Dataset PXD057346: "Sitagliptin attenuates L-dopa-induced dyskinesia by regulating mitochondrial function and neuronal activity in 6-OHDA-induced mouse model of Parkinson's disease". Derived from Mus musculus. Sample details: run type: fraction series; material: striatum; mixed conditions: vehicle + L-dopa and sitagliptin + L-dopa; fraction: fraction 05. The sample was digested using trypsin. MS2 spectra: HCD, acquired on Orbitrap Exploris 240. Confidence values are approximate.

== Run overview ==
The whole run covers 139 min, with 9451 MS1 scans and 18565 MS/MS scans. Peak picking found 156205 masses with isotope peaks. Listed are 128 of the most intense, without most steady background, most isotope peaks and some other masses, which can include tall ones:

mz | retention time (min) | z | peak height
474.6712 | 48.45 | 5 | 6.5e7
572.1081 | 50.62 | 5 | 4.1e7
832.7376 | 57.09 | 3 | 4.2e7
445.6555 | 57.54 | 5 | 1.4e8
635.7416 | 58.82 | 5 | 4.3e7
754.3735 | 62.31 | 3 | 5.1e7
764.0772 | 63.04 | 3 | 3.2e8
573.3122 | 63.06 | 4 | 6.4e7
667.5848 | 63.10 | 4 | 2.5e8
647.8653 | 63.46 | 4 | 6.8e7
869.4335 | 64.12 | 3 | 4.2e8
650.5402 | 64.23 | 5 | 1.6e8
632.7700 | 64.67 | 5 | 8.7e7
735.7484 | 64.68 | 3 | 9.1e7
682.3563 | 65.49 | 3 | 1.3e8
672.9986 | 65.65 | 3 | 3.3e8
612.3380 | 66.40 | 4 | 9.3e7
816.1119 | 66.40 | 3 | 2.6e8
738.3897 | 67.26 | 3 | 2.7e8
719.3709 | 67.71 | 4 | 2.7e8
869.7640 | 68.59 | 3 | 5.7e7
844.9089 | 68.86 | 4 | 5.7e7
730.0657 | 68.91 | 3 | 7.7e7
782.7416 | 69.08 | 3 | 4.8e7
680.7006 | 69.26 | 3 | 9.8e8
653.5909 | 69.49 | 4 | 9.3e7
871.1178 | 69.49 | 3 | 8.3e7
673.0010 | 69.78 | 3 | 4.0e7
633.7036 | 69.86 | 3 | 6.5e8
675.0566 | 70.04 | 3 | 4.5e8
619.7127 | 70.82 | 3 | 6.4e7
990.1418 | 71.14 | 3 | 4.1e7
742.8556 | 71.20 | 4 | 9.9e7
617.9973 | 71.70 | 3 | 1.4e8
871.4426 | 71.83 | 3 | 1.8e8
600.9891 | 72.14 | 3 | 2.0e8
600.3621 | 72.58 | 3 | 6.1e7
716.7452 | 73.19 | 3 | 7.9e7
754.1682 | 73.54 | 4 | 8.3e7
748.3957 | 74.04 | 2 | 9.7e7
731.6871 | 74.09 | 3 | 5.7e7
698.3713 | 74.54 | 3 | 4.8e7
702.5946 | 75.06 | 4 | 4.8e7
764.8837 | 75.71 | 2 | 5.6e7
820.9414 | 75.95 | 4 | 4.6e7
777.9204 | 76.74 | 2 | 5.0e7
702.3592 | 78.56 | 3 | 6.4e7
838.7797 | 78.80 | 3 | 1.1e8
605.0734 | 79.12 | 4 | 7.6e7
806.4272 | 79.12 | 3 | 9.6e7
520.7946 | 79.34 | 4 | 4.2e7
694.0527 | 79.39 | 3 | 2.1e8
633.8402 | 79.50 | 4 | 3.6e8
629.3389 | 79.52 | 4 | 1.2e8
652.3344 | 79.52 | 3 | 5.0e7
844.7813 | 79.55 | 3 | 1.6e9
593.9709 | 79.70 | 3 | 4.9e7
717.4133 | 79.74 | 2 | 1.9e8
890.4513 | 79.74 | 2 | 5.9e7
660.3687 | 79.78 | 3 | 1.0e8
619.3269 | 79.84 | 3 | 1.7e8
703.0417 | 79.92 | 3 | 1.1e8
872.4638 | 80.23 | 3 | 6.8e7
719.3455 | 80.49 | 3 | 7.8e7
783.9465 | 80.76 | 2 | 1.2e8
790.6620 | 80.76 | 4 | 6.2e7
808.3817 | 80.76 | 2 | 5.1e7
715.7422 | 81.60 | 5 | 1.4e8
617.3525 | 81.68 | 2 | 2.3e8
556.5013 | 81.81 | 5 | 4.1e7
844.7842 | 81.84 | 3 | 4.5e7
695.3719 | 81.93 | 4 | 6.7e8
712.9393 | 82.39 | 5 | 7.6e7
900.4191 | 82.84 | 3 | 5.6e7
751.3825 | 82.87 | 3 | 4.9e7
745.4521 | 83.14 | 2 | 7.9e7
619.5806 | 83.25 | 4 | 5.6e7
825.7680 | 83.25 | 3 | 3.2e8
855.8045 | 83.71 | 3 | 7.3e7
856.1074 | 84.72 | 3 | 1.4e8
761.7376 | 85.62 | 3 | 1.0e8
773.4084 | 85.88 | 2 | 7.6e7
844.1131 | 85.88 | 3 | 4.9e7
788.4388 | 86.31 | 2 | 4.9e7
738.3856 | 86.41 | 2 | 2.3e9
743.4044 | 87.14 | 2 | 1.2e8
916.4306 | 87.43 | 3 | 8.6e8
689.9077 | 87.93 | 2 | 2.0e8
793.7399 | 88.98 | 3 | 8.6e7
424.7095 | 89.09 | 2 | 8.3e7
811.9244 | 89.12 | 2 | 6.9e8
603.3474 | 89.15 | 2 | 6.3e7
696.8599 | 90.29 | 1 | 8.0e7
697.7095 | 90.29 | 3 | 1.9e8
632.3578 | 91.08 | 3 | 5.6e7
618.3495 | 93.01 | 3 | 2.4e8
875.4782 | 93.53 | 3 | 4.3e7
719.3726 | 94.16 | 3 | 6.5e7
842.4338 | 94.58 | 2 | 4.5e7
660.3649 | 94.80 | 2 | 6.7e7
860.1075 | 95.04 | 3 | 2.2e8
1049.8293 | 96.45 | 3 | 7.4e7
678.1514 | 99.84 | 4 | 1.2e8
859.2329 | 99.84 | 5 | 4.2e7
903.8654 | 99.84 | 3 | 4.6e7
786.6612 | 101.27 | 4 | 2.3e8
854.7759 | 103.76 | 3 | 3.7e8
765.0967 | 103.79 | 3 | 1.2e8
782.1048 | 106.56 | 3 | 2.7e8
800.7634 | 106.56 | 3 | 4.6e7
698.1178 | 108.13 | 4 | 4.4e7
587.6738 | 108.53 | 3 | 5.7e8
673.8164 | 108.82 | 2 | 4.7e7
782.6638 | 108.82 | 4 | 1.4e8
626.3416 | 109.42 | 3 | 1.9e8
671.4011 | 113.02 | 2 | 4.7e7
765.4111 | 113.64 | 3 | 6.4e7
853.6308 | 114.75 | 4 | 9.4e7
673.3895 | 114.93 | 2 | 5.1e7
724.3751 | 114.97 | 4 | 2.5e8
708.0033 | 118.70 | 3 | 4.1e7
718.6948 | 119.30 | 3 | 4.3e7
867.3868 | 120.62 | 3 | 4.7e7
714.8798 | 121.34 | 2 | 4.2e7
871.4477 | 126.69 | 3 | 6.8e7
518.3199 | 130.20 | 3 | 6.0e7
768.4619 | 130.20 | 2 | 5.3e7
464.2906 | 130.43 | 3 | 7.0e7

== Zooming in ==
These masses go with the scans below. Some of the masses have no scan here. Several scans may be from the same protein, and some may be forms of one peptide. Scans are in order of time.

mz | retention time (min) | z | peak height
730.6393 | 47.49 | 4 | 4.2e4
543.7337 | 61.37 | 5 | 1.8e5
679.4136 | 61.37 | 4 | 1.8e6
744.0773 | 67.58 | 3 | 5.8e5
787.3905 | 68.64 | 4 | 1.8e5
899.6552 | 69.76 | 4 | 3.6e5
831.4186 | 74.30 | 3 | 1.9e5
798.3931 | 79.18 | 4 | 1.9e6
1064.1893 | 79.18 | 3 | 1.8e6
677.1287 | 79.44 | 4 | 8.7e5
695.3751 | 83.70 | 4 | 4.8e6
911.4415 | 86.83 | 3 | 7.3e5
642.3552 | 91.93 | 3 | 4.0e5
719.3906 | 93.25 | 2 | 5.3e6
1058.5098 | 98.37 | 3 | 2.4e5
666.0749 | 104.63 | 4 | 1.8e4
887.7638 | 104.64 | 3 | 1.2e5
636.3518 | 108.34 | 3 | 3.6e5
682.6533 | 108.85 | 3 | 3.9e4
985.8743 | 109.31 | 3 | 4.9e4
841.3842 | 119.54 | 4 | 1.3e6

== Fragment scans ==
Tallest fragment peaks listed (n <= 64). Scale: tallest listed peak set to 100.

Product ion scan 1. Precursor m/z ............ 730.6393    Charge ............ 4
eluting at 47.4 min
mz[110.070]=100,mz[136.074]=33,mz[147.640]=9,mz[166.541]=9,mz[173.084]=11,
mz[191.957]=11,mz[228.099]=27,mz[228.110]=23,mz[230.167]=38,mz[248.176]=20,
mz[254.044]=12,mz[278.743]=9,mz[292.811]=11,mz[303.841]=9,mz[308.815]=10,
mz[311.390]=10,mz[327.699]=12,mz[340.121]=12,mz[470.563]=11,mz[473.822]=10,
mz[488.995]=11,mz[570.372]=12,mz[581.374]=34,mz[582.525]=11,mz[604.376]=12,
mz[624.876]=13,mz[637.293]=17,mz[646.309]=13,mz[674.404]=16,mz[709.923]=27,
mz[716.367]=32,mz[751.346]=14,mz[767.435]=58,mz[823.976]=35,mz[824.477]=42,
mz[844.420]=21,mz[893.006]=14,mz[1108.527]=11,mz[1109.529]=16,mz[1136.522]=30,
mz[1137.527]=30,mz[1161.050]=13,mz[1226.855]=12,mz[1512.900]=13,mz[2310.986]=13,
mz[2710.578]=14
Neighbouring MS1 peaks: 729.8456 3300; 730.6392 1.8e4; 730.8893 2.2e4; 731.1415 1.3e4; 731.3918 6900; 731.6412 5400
Top hit: NK(tmt)EDQYEHLDAADVTK(tmt)VEK(tmt)
How sure: 99%
From: Heat shock 70 kDa protein 4 (Hspa4, Q61316)
Marked peaks: y3 604.376 | y6++ 581.374 | y8++ 674.404 | y9++ 709.923 | y10++ 767.435 | y11++ 823.976 | b4 716.367 | b5 844.420 | b7 1136.522 | b8++ 637.293 | b10++ 751.346 | a7 1108.527 | imm(H) 110.070 | imm(Y) 136.074 | tag ion 230.167 | y11++ isotope 824.477 | b7 isotope 1137.527

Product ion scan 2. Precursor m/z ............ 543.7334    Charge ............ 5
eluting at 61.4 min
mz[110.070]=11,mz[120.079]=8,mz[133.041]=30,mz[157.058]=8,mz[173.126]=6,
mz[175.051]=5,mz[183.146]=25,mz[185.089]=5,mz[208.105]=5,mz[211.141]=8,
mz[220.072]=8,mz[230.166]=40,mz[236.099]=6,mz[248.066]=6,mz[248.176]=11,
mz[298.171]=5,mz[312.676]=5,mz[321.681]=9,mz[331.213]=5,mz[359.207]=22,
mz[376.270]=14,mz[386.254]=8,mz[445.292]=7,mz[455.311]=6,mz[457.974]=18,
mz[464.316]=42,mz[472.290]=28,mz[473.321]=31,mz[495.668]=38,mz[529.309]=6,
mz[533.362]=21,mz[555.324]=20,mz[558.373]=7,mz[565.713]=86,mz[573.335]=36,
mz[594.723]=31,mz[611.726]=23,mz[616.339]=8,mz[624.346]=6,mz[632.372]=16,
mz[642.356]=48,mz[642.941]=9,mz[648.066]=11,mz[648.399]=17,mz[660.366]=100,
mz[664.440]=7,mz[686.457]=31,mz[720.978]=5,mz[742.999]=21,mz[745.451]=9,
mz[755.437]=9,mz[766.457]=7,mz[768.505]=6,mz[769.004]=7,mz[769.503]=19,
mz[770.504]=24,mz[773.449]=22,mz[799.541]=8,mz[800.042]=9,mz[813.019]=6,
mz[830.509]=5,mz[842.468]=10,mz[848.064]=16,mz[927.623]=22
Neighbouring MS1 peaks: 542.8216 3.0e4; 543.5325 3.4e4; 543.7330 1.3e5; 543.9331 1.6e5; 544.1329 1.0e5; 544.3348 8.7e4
Top hit: (tmt)-ELTSIC(cam)SPIISK(tmt)PK(tmt)PK(tmt)
How sure: 99%
From: Heat shock 70 kDa protein 4 (Hspa4, Q61316)
Marked peaks: y1 376.270 | y2 473.321 | y4 927.623 | y4++ 464.316 | y5++ 642.941 | y6++ 686.457 | y6+++ 457.974 | y7++ 742.999 | y7+++ 495.668 | y8++ 799.541 | y8+++ 533.362 | y9++ 848.064 | y9+++ 565.713 | y10+++ 594.723 | y11+++ 648.066 | b1 359.207 | b2 472.290 | b3 573.335 | b4 660.366 | b5 773.449 | y2-H2O 455.311 | b3-H2O 555.324 | b4-H2O 642.356 | b5-H2O 755.437 | a1 331.213 | a4 632.372 | a5 745.451 | internal PI-CO 183.146 | internal SP 185.089 | internal PI 211.141 | internal C(cam)S-CO 220.072 | internal C(cam)S 248.066 | internal SPI 298.171 | internal SK(tmt) 445.292 | internal ISK(tmt) 558.373 | internal PIISK(tmt) 768.505 | imm(C(cam)) 133.041 | tag ion 230.166 | y11+++ isotope 648.399 | y8++ isotope 800.042

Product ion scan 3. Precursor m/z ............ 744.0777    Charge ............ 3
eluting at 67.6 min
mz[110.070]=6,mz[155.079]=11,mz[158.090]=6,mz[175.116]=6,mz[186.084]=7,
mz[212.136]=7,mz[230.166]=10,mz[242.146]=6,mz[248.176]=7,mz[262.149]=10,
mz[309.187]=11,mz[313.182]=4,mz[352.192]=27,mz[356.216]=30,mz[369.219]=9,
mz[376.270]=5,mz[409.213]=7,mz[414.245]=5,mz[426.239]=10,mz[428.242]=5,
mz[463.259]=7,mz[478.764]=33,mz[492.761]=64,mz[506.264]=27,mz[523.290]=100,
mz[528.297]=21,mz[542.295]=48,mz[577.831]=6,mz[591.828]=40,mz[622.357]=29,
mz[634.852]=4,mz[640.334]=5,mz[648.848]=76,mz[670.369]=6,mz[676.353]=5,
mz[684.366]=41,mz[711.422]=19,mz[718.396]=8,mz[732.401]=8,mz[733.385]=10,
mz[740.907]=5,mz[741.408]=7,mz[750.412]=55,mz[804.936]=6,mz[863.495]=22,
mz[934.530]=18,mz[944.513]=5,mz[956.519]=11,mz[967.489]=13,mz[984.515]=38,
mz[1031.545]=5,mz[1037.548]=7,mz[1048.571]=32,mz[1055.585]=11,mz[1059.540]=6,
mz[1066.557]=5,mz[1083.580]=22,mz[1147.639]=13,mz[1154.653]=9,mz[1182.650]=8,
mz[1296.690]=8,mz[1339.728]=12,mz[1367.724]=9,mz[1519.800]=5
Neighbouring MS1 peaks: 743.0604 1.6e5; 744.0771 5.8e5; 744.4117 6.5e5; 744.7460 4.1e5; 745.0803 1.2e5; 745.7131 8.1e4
Top hit: (tmt)-LRPDGSEVVNAIQVPGPPR
How sure: 99%
From: E3 ubiquitin-protein ligase MIB2 (Mib2, Q8R516)
Marked peaks: y1 175.116 | y3 369.219 | y4 426.239 | y5 523.290 | y5++ 262.149 | y6 622.357 | y7 750.412 | y8 863.495 | y9 934.530 | y10 1048.571 | y11 1147.639 | y15 1519.800 | b4 711.422 | b4++ 356.216 | b6++ 428.242 | b7 984.515 | b7++ 492.761 | b8 1083.580 | b8++ 542.295 | b9 1182.650 | b9++ 591.828 | b10 1296.690 | b10++ 648.848 | b11 1367.724 | b11++ 684.366 | b12++ 740.907 | b13++ 804.936 | y1-NH3 158.090 | y3-NH3 352.192 | y4-NH3 409.213 | y5-NH3 506.264 | y7-NH3 733.385 | y10-NH3 1031.545 | b7-NH3 967.489 | b8-NH3 1066.557 | b10-NH3++ 640.334 | b12-NH3++ 732.401 | a7 956.519 | a8 1055.585 | a9 1154.653 | a11 1339.728 | internal PG 155.079 | internal NA 186.084 | internal IQ 242.146 | internal VVN 313.182 | tag ion 230.166 | b12++ isotope 741.408

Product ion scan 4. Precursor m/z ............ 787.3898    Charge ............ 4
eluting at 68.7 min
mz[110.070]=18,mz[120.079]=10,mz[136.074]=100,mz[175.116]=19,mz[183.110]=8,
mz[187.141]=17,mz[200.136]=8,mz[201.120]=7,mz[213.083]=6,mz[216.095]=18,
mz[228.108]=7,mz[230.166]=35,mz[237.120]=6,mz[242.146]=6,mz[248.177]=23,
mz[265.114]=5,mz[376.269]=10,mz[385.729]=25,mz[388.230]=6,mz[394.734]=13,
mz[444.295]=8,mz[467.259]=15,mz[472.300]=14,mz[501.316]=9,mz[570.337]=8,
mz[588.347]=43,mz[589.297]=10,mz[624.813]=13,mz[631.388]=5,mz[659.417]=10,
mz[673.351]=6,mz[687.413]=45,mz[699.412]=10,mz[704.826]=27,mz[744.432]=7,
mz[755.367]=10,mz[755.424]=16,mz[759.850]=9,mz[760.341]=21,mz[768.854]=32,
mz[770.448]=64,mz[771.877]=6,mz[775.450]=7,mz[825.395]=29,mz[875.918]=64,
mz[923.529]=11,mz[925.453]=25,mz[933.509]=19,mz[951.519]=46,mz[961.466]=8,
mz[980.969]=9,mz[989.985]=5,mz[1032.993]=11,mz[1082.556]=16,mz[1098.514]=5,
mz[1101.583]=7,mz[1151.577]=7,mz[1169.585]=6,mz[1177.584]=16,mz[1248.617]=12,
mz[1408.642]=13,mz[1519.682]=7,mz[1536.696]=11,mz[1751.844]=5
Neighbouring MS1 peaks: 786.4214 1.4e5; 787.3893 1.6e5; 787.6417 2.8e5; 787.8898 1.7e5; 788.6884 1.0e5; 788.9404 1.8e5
Top hit: (tmt)-TLGSVTYMSQVTIQC(cam)AGSEEK(tmt)NER
How sure: 99%
From: Rho guanine nucleotide exchange factor 7 (Arhgef7, Q9ES28)
Marked peaks: y1 175.116 | y4 775.450 | y4++ 388.230 | y8 1177.584 | y8++ 589.297 | y9 1248.617 | y9++ 624.813 | y10 1408.642 | y10++ 704.826 | y11 1536.696 | y11++ 768.854 | y12++ 825.395 | y13++ 875.918 | y14++ 925.453 | y16++ 1032.993 | y17++ 1098.514 | b2 444.295 | b3 501.316 | b4 588.347 | b5 687.413 | b7 951.519 | b8 1082.556 | b9 1169.585 | y11-NH3 1519.682 | y11-H2O++ 759.850 | y11-NH3++ 760.341 | y15-NH3++ 980.969 | b4-H2O 570.337 | b6-H2O 770.448 | b7-H2O 933.509 | b9-H2O 1151.577 | a5 659.417 | a7 923.529 | internal VT-H2O 183.110 | internal VT 201.120 | internal SQ 216.095 | internal TY-CO 237.120 | internal IQ 242.146 | internal TY 265.114 | internal K(tmt)N 472.300 | imm(Y) 136.074 | tag ion 230.166

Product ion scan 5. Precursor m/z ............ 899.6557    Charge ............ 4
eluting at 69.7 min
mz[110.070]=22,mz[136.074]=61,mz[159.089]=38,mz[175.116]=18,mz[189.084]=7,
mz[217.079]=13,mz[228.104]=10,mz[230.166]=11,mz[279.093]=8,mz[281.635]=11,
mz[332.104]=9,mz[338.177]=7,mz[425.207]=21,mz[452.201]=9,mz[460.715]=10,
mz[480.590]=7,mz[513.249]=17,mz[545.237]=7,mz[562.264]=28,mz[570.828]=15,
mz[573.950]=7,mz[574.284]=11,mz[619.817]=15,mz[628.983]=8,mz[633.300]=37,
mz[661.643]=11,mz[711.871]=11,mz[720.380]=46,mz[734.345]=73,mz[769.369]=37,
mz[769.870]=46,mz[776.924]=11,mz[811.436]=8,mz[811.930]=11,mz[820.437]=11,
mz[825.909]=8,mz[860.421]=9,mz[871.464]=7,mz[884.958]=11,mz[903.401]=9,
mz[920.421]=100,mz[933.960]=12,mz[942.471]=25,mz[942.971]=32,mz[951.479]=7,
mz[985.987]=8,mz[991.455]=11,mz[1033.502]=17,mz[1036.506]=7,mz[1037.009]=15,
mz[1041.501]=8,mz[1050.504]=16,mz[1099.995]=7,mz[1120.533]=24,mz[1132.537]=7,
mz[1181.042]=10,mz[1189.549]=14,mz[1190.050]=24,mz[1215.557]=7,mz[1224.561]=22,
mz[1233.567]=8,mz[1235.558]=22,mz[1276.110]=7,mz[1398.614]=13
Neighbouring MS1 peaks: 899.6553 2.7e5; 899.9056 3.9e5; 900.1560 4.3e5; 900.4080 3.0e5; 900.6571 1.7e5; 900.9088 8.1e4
Top hit: (tmt)-RS(ph)SLSRLEPSDLSEDSEYDSIWTAHSYR
How sure: 35%
Competing matches: (tmt)-RSSLS(ph)RLEPSDLSEDSEYDSIWTAHSYR (confidence 30%); (tmt)-RSS(ph)LSRLEPSDLSEDSEYDSIWTAHSYR (confidence 30%)
From: Rho guanine nucleotide exchange factor 7 (Arhgef7, Q9ES28)
Marked peaks, taking the likeliest candidate: y1 175.116 | y2 338.177 | y3 425.207 | y4 562.264 | y4++ 281.635 | y5 633.300 | y6 734.345 | y7 920.421 | y7++ 460.715 | y8 1033.502 | y9 1120.533 | y10 1235.558 | y11 1398.614 | b8++ 619.817 | b11++ 769.369 | b11+++ 513.249 | b12++ 825.909 | b15++ 991.455 | y4-NH3 545.237 | y7-NH3 903.401 | y7-NH3++ 452.201 | b8-H3PO4++ 570.828 | b11-H3PO4++ 720.380 | b12-H3PO4++ 776.924 | b13-H3PO4++ 820.437 | b13-H2O++ 860.421 | b14-H3PO4++ 884.958 | b15-H3PO4++ 942.471 | b16-H3PO4++ 985.987 | b17-H3PO4++ 1050.504 | b19-H3PO4++ 1189.549 | internal SE-CO 189.084 | internal SE 217.079 | internal YD 279.093 | internal SED 332.104 | imm(H) 110.070 | imm(Y) 136.074 | imm(W) 159.089 | tag ion 230.166 | b11++ isotope 769.870 | b15-H3PO4++ isotope 942.971 | b19-H3PO4++ isotope 1190.050

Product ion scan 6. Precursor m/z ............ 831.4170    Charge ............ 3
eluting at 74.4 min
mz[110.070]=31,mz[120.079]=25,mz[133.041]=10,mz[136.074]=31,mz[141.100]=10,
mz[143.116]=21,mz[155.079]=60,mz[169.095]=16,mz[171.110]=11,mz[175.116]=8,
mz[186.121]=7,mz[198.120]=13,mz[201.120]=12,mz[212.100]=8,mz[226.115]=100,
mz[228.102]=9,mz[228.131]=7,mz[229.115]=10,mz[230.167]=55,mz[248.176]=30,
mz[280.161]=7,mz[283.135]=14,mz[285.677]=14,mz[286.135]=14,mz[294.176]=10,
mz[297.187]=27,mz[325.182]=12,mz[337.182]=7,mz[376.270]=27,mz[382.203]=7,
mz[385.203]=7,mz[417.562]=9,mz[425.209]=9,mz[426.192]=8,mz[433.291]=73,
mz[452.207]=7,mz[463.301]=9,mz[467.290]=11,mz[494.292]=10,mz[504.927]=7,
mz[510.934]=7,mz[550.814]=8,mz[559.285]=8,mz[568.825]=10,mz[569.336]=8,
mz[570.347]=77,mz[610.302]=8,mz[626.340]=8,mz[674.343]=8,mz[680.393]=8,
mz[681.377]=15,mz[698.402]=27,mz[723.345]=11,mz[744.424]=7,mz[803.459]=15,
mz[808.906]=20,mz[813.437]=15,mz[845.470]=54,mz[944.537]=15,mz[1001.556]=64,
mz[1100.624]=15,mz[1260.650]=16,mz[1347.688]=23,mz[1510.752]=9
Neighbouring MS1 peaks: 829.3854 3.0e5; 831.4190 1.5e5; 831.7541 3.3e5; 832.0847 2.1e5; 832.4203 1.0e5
Top hit: GPAVGIDLGTTYSC(cam)VGVFQHGK(tmt)
How sure: 99%
From: Heat shock cognate 71 kDa protein (Hspa8, P63017)
Marked peaks: y1 376.270 | y2 433.291 | y3 570.347 | y3++ 285.677 | y4 698.402 | y5 845.470 | y6 944.537 | y7 1001.556 | y8 1100.624 | y8++ 550.814 | y9 1260.650 | y10 1347.688 | y10++ 674.343 | y11 1510.752 | b2 155.079 | b3 226.115 | b4 325.182 | b5 382.203 | y4-H2O 680.393 | y4-NH3 681.377 | a3 198.120 | a4 297.187 | internal PA-CO 141.100 | internal AV-CO 143.116 | internal PA 169.095 | internal AV 171.110 | internal ID-CO 201.120 | internal AVG 228.131 | internal ID 229.115 | internal GID 286.135 | internal VGID 385.203 | imm(H) 110.070 | imm(F) 120.079 | imm(C(cam)) 133.041 | imm(Y) 136.074 | tag ion 230.167

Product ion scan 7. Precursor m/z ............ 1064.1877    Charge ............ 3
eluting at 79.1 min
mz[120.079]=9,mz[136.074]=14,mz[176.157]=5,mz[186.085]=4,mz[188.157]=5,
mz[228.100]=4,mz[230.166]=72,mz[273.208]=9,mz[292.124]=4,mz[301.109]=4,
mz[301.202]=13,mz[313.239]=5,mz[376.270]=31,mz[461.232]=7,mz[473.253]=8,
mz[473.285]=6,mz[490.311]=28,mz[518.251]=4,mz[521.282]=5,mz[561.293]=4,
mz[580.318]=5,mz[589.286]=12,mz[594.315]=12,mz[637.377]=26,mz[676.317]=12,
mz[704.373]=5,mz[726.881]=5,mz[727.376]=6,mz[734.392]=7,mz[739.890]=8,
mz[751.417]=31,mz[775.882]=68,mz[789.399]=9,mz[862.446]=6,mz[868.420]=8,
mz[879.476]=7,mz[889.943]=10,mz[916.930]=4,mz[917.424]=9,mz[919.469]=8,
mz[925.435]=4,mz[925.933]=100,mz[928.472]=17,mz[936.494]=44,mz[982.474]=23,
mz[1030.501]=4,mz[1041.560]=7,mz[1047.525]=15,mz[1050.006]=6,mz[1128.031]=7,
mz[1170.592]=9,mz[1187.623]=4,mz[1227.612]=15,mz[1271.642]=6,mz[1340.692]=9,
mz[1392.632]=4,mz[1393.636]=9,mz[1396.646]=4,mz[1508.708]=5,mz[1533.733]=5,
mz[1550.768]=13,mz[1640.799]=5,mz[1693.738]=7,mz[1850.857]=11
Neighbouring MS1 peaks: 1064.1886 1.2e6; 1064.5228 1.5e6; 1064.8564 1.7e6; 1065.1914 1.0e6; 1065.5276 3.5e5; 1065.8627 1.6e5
Top hit: (tmt)-AC(cam)GASLRLETFDANDLYQGQNFNK(tmt)
How sure: 99%
From: Rho guanine nucleotide exchange factor 7 (Arhgef7, Q9ES28)
Marked peaks: y1 376.270 | y2 490.311 | y3 637.377 | y4 751.417 | y5 879.476 | y6 936.494 | y8 1227.612 | y9 1340.692 | y12 1640.799 | b1 301.202 | b2 461.232 | b3 518.251 | b4 589.286 | b5 676.317 | b6 789.399 | b7++ 473.253 | b9 1187.623 | b9++ 594.315 | b12 1550.768 | b12++ 775.882 | b14++ 868.420 | b15 1850.857 | b15++ 925.933 | b16++ 982.474 | b18++ 1128.031 | y2-NH3 473.285 | y4-NH3 734.392 | y5-NH3 862.446 | y6-NH3 919.469 | y7-NH3 1047.525 | b7-NH3 928.472 | b8-NH3 1041.560 | b8-NH3++ 521.282 | b9-NH3 1170.592 | b10-NH3 1271.642 | b12-NH3 1533.733 | b15-H2O++ 916.930 | b15-NH3++ 917.424 | a1 273.208 | a4 561.293 | internal AN 186.085 | internal YQ 292.124 | internal DAN 301.109 | imm(F) 120.079 | imm(Y) 136.074 | tag ion 230.166

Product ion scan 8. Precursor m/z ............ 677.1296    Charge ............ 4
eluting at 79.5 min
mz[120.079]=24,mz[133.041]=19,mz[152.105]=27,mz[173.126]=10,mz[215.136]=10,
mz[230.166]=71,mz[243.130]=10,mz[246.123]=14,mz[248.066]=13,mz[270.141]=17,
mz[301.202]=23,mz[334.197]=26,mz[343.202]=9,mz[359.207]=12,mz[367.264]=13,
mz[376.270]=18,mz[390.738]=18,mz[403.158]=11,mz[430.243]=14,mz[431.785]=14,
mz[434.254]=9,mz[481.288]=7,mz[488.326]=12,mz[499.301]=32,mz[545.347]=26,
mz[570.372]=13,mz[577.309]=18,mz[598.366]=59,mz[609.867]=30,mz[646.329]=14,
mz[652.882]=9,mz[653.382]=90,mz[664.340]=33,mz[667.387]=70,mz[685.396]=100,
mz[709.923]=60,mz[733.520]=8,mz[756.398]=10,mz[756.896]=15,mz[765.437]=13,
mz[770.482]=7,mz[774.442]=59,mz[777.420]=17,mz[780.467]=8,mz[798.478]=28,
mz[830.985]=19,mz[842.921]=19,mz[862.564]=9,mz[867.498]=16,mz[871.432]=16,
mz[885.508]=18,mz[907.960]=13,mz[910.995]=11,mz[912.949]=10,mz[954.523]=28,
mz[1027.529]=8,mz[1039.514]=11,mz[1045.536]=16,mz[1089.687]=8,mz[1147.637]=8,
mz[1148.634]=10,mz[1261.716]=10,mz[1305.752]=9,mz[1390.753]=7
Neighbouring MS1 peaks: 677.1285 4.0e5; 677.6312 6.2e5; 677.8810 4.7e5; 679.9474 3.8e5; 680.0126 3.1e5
Top hit: (tmt)-APTVSISC(cam)LELSENLEK(tmt)K(tmt)
How sure: 99%
From: Proton-coupled zinc antiporter SLC30A1 (Slc30a1, Q60738)
Marked peaks: y1 376.270 | y2 733.520 | y2++ 367.264 | y3 862.564 | y3++ 431.785 | y4++ 488.326 | y5 1089.687 | y5++ 545.347 | y6++ 609.867 | y7 1305.752 | y7++ 653.382 | y8++ 709.923 | y9++ 774.442 | y10++ 830.985 | y11++ 910.995 | b1 301.202 | b3 499.301 | b4 598.366 | b5 685.396 | b6 798.478 | b7 885.508 | b8 1045.536 | y9-H2O++ 765.437 | b3-H2O 481.288 | b5-H2O 667.387 | b6-H2O 780.467 | b7-H2O 867.498 | b8-H2O 1027.529 | a4 570.372 | a6 770.482 | internal LE-CO 215.136 | internal LE 243.130 | internal SC(cam) 248.066 | internal C(cam)LE 403.158 | imm(C(cam)) 133.041 | tag ion 230.166

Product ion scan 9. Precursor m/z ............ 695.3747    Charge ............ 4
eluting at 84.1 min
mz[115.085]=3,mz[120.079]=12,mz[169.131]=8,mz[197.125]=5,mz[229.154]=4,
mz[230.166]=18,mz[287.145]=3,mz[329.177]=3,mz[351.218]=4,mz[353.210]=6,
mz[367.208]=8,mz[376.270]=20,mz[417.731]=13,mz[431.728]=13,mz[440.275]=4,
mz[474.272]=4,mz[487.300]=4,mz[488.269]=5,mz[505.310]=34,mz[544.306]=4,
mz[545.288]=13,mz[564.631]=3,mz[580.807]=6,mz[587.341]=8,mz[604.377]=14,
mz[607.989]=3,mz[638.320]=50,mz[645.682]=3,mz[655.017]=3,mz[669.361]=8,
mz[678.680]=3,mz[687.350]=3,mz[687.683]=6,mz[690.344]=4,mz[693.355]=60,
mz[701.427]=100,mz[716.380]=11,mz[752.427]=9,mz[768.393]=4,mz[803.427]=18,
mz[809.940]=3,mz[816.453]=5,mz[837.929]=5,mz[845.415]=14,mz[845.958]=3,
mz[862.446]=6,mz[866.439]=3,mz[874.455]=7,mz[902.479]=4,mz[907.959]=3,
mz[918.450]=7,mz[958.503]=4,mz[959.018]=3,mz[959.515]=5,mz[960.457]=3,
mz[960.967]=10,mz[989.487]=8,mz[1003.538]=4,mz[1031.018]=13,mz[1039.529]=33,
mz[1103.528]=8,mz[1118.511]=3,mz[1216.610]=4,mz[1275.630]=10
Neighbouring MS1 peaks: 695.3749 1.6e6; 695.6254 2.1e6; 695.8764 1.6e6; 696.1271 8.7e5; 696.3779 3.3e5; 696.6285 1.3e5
Top hit: (tmt)-ARFEELNADLFRGTLDPVEK(tmt)
How sure: 99%
From: Heat shock cognate 71 kDa protein (Hspa8, P63017)
Marked peaks: y1 376.270 | y2 505.310 | y4 701.427 | y4++ 351.218 | y5 816.453 | y8++ 544.306 | y11++ 752.427 | y12++ 809.940 | y14++ 902.479 | y15++ 959.018 | b2++ 229.154 | b4++ 367.208 | b5 862.446 | b5++ 431.728 | b6++ 488.269 | b7++ 545.288 | b8++ 580.807 | b9 1275.630 | b9++ 638.320 | b11++ 768.393 | b12+++ 564.631 | b15+++ 655.017 | b16++ 1039.529 | b16+++ 693.355 | y2-H2O 487.300 | b2-NH3 440.275 | b3-NH3 587.341 | b4-NH3 716.380 | b5-NH3 845.415 | b6-NH3 958.503 | b12-NH3++ 837.929 | b13-NH3++ 866.439 | b16-NH3++ 1031.018 | internal PV-CO 169.131 | internal PV 197.125 | internal LFRG 474.272 | imm(F) 120.079 | tag ion 230.166 | y15++ isotope 959.515

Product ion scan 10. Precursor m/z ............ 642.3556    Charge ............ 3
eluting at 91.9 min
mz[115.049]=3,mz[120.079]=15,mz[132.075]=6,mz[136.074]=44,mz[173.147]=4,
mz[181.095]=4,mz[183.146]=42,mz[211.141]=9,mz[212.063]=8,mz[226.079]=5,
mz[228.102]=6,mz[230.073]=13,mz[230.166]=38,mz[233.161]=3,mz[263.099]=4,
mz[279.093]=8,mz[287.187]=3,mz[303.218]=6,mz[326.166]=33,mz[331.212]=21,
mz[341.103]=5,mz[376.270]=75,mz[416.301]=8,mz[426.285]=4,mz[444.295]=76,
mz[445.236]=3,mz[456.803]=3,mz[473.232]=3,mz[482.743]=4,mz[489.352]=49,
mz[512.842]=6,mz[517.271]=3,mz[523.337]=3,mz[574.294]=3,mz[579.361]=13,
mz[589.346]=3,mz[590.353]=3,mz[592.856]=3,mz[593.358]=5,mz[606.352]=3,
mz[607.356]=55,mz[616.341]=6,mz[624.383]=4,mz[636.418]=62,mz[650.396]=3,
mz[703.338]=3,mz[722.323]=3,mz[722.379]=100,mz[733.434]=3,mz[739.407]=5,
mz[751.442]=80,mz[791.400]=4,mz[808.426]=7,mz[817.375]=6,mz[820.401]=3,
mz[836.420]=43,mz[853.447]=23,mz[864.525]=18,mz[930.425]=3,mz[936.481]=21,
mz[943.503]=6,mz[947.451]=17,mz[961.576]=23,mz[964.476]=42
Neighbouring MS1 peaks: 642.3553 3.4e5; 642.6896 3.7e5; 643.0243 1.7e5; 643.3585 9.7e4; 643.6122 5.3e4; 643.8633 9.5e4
Top hit: (tmt)-TLYN(deam)NQPIDFLK(tmt)
How sure: 98%
From: Bleomycin hydrolase (Blmh, Q8R016)
Marked peaks: y1 376.270 | y2 489.352 | y3 636.418 | y4 751.442 | y5 864.525 | y6 961.576 | b1 331.212 | b2 444.295 | b3 607.356 | b4 722.379 | b5 836.420 | b6 964.476 | y4-H2O 733.434 | b2-H2O 426.285 | b3-H2O 589.346 | b6-NH3 947.451 | a1 303.218 | a2 416.301 | a3 579.361 | a5 808.426 | a6 936.481 | internal PI-CO 183.146 | internal PI 211.141 | internal N(deam)N 230.073 | internal DF 263.099 | internal YN(deam) 279.093 | internal PID 326.166 | internal PIDF 473.232 | imm(F) 120.079 | imm(Y) 136.074 | tag ion 230.166

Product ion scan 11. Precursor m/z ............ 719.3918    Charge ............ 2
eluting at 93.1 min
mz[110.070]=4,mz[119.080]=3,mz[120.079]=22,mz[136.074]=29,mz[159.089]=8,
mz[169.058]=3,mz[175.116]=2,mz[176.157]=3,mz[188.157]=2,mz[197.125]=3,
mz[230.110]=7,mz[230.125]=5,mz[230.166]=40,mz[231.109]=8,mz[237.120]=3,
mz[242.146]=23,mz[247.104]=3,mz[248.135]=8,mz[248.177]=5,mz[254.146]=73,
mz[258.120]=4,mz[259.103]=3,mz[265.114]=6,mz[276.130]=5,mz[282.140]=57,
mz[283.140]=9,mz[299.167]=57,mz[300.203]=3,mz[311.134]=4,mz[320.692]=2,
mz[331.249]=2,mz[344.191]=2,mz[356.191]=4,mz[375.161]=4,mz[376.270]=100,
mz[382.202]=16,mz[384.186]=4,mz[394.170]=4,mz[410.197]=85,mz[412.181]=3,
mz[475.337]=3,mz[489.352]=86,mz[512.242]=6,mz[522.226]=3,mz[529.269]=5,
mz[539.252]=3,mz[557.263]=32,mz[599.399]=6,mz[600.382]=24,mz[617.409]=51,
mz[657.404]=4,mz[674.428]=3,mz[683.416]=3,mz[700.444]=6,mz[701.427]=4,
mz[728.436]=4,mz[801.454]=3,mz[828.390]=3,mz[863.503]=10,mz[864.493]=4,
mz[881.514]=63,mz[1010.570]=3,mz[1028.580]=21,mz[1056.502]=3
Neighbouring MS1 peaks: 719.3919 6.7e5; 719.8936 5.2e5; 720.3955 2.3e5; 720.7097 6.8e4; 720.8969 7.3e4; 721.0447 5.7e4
Top hit: no confident match

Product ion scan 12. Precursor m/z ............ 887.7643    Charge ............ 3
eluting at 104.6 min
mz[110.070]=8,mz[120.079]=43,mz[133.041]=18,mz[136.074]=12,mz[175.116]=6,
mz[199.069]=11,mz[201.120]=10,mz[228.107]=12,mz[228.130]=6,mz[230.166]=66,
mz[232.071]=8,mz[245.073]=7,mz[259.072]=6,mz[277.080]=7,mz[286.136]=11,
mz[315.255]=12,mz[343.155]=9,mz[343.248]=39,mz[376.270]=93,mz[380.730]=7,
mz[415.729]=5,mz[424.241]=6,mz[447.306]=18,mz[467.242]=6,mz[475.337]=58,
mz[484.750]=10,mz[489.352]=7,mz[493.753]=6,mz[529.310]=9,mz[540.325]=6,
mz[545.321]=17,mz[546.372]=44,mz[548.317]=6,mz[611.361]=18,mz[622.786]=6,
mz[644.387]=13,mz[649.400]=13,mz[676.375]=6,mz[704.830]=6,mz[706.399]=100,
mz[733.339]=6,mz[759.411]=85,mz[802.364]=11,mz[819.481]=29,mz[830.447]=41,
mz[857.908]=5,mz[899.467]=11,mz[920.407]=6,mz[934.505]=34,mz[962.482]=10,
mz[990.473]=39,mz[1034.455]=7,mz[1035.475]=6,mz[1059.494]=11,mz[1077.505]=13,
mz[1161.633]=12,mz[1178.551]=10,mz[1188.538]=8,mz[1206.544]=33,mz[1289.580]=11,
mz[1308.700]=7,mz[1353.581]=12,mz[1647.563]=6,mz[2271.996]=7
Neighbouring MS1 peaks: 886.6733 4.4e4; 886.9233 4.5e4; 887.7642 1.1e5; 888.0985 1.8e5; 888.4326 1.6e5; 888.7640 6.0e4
Top hit: (tmt)-LWVDSC(cam)SEM(ox)FGGLDIC(cam)AVK(tmt)
How sure: 99%
From: Synapsin-3 (Syn3, Q8JZP2)
Marked peaks: y1 376.270 | y2 475.337 | y3 546.372 | y4 706.399 | y5 819.481 | y6 934.505 | y9 1161.633 | y10 1308.700 | b1 343.248 | b5 830.447 | b6 990.473 | b7 1077.505 | b8 1206.544 | b9 1353.581 | b7-H2O 1059.494 | b8-H2O 1188.538 | b9-CH4SO 1289.580 | a1 315.255 | a6 962.482 | a8 1178.551 | internal GGL 228.130 | internal C(cam)A 232.071 | internal EM(ox)-H2O 259.072 | internal EM(ox) 277.080 | internal GLD 286.136 | internal GGLD 343.155 | imm(F) 120.079 | imm(C(cam)) 133.041 | tag ion 230.166

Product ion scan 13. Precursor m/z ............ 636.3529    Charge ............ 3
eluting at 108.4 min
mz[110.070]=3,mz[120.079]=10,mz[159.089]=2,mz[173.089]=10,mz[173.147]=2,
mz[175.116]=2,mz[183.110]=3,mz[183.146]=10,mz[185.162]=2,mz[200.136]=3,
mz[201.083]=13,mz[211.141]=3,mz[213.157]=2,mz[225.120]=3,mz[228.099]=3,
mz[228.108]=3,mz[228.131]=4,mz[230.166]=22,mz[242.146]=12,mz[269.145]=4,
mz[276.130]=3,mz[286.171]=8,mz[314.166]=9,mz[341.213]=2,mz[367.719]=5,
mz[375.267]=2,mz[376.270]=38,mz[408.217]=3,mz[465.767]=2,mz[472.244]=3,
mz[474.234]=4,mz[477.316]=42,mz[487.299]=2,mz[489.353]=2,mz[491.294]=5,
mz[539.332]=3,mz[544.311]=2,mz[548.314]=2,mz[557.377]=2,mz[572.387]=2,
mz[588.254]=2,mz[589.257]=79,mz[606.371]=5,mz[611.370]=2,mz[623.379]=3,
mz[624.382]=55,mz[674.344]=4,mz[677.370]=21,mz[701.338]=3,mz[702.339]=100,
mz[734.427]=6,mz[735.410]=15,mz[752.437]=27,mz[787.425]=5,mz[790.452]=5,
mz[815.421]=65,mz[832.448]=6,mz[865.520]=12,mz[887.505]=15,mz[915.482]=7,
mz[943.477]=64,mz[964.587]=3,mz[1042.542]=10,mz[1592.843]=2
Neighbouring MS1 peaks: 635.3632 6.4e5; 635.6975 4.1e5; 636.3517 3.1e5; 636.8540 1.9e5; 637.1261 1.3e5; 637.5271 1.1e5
Top hit: (tmt)-DEDILQVLQFTK(tmt)
How sure: 90%
From: Rho GTPase-activating protein 21 (Arhgap21, B7ZCJ1)
Marked peaks: y1 376.270 | y2 477.316 | y3 624.382 | y4 752.437 | y5 865.520 | y6 964.587 | b2 474.234 | b3 589.257 | b4 702.339 | b5 815.421 | b6 943.477 | b7 1042.542 | y3-H2O 606.371 | y4-H2O 734.427 | y4-NH3 735.410 | y4-H2O++ 367.719 | a4 674.344 | a5 787.425 | a6 915.482 | internal VL-CO 185.162 | internal QV-CO 200.136 | internal VL 213.157 | internal QV 228.131 | internal LQ 242.146 | internal QF 276.130 | internal LQV 341.213 | imm(F) 120.079 | tag ion 230.166

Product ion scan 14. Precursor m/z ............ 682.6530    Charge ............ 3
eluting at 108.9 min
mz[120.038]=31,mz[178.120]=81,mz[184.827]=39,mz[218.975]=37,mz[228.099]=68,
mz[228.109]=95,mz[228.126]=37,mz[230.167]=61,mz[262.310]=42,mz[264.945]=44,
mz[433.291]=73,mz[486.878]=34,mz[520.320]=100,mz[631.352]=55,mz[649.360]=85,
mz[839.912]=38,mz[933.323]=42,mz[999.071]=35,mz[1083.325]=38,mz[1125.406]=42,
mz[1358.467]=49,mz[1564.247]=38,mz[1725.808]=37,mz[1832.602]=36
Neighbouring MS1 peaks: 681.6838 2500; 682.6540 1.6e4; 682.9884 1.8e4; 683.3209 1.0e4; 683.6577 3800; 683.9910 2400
Top hit: (tmt)-GAYGALM(ox)DEEDEGSK(tmt)
How sure: 60%
From: Chromodomain-helicase-DNA-binding protein 6 (Chd6, A3KFM7) (or a close relative), if the peptide is right
Marked peaks: y3 520.320 | b5 649.360 | b5-H2O 631.352

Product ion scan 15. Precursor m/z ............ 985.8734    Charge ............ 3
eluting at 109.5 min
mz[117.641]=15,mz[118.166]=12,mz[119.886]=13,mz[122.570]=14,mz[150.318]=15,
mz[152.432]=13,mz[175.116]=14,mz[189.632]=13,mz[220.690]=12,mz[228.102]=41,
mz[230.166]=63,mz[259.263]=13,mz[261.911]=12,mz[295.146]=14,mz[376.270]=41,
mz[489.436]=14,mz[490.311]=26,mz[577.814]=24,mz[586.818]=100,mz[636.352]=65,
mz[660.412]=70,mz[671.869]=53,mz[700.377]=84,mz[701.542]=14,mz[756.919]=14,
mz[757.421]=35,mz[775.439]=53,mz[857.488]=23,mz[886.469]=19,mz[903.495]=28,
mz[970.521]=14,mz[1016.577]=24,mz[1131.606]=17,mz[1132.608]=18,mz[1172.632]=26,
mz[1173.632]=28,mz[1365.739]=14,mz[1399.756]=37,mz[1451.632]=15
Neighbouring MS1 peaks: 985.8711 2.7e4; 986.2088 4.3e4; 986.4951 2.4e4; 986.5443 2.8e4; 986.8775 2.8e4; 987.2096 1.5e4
Top hit: (tmt)-RASELAVSEVAGLLQADLQN(deam)GLNK(tmt)
How sure: 99%
From: Calcium-transporting ATPase type 2C member 1 (Atp2c1, Q80XR2)
Marked peaks: y1 376.270 | y2 490.311 | y4 660.412 | y5 775.439 | y6 903.495 | y7 1016.577 | y8 1131.606 | b6 857.488 | b9 1172.632 | b9++ 586.818 | b10++ 636.352 | b11++ 671.869 | b12 1399.756 | b12++ 700.377 | b13++ 756.919 | b17++ 970.521 | y6-NH3 886.469 | b9-H2O++ 577.814 | tag ion 230.166 | y8 isotope 1132.608 | b9 isotope 1173.632

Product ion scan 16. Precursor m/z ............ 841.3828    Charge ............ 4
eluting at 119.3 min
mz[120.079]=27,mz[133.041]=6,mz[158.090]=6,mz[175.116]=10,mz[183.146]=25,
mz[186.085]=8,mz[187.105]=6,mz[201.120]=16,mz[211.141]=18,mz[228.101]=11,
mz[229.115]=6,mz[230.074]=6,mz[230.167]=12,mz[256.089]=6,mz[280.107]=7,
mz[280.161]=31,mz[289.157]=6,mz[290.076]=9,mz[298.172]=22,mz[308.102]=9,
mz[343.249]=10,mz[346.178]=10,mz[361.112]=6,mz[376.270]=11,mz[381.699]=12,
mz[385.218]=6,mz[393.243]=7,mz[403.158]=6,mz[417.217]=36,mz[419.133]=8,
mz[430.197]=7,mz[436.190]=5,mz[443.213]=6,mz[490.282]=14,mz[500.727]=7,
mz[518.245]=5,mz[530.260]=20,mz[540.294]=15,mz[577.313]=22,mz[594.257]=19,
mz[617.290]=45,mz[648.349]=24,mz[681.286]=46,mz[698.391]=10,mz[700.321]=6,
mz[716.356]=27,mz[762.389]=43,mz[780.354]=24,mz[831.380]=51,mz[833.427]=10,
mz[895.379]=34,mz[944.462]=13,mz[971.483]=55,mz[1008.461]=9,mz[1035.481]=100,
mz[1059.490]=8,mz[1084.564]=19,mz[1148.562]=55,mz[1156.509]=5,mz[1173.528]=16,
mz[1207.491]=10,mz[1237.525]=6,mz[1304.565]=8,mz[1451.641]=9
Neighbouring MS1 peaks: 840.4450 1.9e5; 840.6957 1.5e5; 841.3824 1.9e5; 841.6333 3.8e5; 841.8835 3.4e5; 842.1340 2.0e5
Top hit: (tmt)-LM(ox)SANASDLPLSIEC(cam)FMNDIDVSGTM(ox)NR
How sure: 99%
From: Heat shock 70 kDa protein 4 (Hspa4, Q61316)
Marked peaks: y1 175.116 | y2 289.157 | y3 436.190 | y5 594.257 | y6 681.286 | y7 780.354 | y8 895.379 | y9 1008.461 | y11 1237.525 | b1 343.249 | b2 490.282 | b3 577.313 | b4 648.349 | b5 762.389 | b6 833.427 | b8 1035.481 | b9 1148.562 | y1-NH3 158.090 | y5-CH4SO 530.260 | y6-CH4SO 617.290 | y7-CH4SO 716.356 | y8-CH4SO 831.380 | y9-CH4SO 944.462 | y10-CH4SO 1059.490 | y11-CH4SO 1173.528 | y12-CH4SO 1304.565 | y13-CH4SO 1451.641 | b5-CH4SO 698.391 | b8-CH4SO 971.483 | b9-CH4SO 1084.564 | internal LP-CO 183.146 | internal AN 186.085 | internal VS 187.105 | internal LS 201.120 | internal LP 211.141 | internal DL 229.115 | internal ND 230.074 | internal C(cam)F-CO 280.107 | internal PLS-H2O 280.161 | internal EC(cam) 290.076 | internal PLS 298.172 | internal C(cam)F 308.102 | internal MND 361.112 | internal IEC(cam) 403.158 | internal PLSIE 540.294 | internal PLSIEC(cam) 700.321 | imm(F) 120.079 | imm(C(cam)) 133.041 | tag ion 230.167

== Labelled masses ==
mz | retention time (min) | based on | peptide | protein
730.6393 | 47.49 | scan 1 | NK(tmt)EDQYEHLDAADVTK(tmt)VEK(tmt) | Hspa4
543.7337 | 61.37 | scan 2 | (tmt)-ELTSIC(cam)SPIISK(tmt)PK(tmt)PK(tmt) | Hspa4
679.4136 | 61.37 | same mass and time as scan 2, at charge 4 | (tmt)-ELTSIC(cam)SPIISK(tmt)PK(tmt)PK(tmt) | Hspa4
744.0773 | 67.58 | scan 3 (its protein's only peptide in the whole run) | (tmt)-LRPDGSEVVNAIQVPGPPR | Mib2 (rests on one peptide)
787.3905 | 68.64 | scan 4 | (tmt)-TLGSVTYMSQVTIQC(cam)AGSEEK(tmt)NER | Arhgef7
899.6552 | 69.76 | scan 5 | (tmt)-RS(ph)SLSRLEPSDLSEDSEYDSIWTAHSYR (site uncertain) | Arhgef7
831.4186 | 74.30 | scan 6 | GPAVGIDLGTTYSC(cam)VGVFQHGK(tmt) | Hspa8
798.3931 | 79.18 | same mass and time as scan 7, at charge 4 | (tmt)-AC(cam)GASLRLETFDANDLYQGQNFNK(tmt) | Arhgef7
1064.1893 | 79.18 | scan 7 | (tmt)-AC(cam)GASLRLETFDANDLYQGQNFNK(tmt) | Arhgef7
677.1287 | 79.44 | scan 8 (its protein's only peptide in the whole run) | (tmt)-APTVSISC(cam)LELSENLEK(tmt)K(tmt) | Slc30a1 (rests on one peptide)
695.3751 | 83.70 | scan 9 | (tmt)-ARFEELNADLFRGTLDPVEK(tmt) | Hspa8
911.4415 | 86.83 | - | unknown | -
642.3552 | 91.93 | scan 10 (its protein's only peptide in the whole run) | (tmt)-TLYN(deam)NQPIDFLK(tmt) | Blmh (rests on one peptide)
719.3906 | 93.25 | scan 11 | unknown | -
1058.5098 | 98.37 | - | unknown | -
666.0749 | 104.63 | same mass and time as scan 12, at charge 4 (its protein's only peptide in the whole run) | (tmt)-LWVDSC(cam)SEM(ox)FGGLDIC(cam)AVK(tmt) | Syn3 (rests on one peptide)
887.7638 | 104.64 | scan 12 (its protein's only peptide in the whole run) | (tmt)-LWVDSC(cam)SEM(ox)FGGLDIC(cam)AVK(tmt) | Syn3 (rests on one peptide)
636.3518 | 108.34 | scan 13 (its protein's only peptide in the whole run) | (tmt)-DEDILQVLQFTK(tmt) | Arhgap21 (rests on one peptide)
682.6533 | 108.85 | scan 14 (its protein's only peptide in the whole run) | (tmt)-GAYGALM(ox)DEEDEGSK(tmt) (uncertain) | Chd6 (or a close relative), if the peptide is right (rests on one peptide)
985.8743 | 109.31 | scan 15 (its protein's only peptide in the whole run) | (tmt)-RASELAVSEVAGLLQADLQN(deam)GLNK(tmt) | Atp2c1 (rests on one peptide)
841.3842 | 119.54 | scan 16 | (tmt)-LM(ox)SANASDLPLSIEC(cam)FMNDIDVSGTM(ox)NR | Hspa4

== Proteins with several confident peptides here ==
- Scans 1, 2 and 16: 3 peptides of Heat shock 70 kDa protein 4 (Hspa4, Q61316). These scans cover residues 276-303, 719-737 and 775-790 of its 841 residues.
- Scans 4, 5 and 7: 3 peptides of Rho guanine nucleotide exchange factor 7 (Arhgef7, Q9ES28). These scans cover residues 76-99, 455-478 and 738-765 of its 862 residues.
- Scans 6 and 9: 2 peptides of Heat shock cognate 71 kDa protein (Hspa8, P63017). These scans cover residues 4-25 and 300-319 of its 646 residues.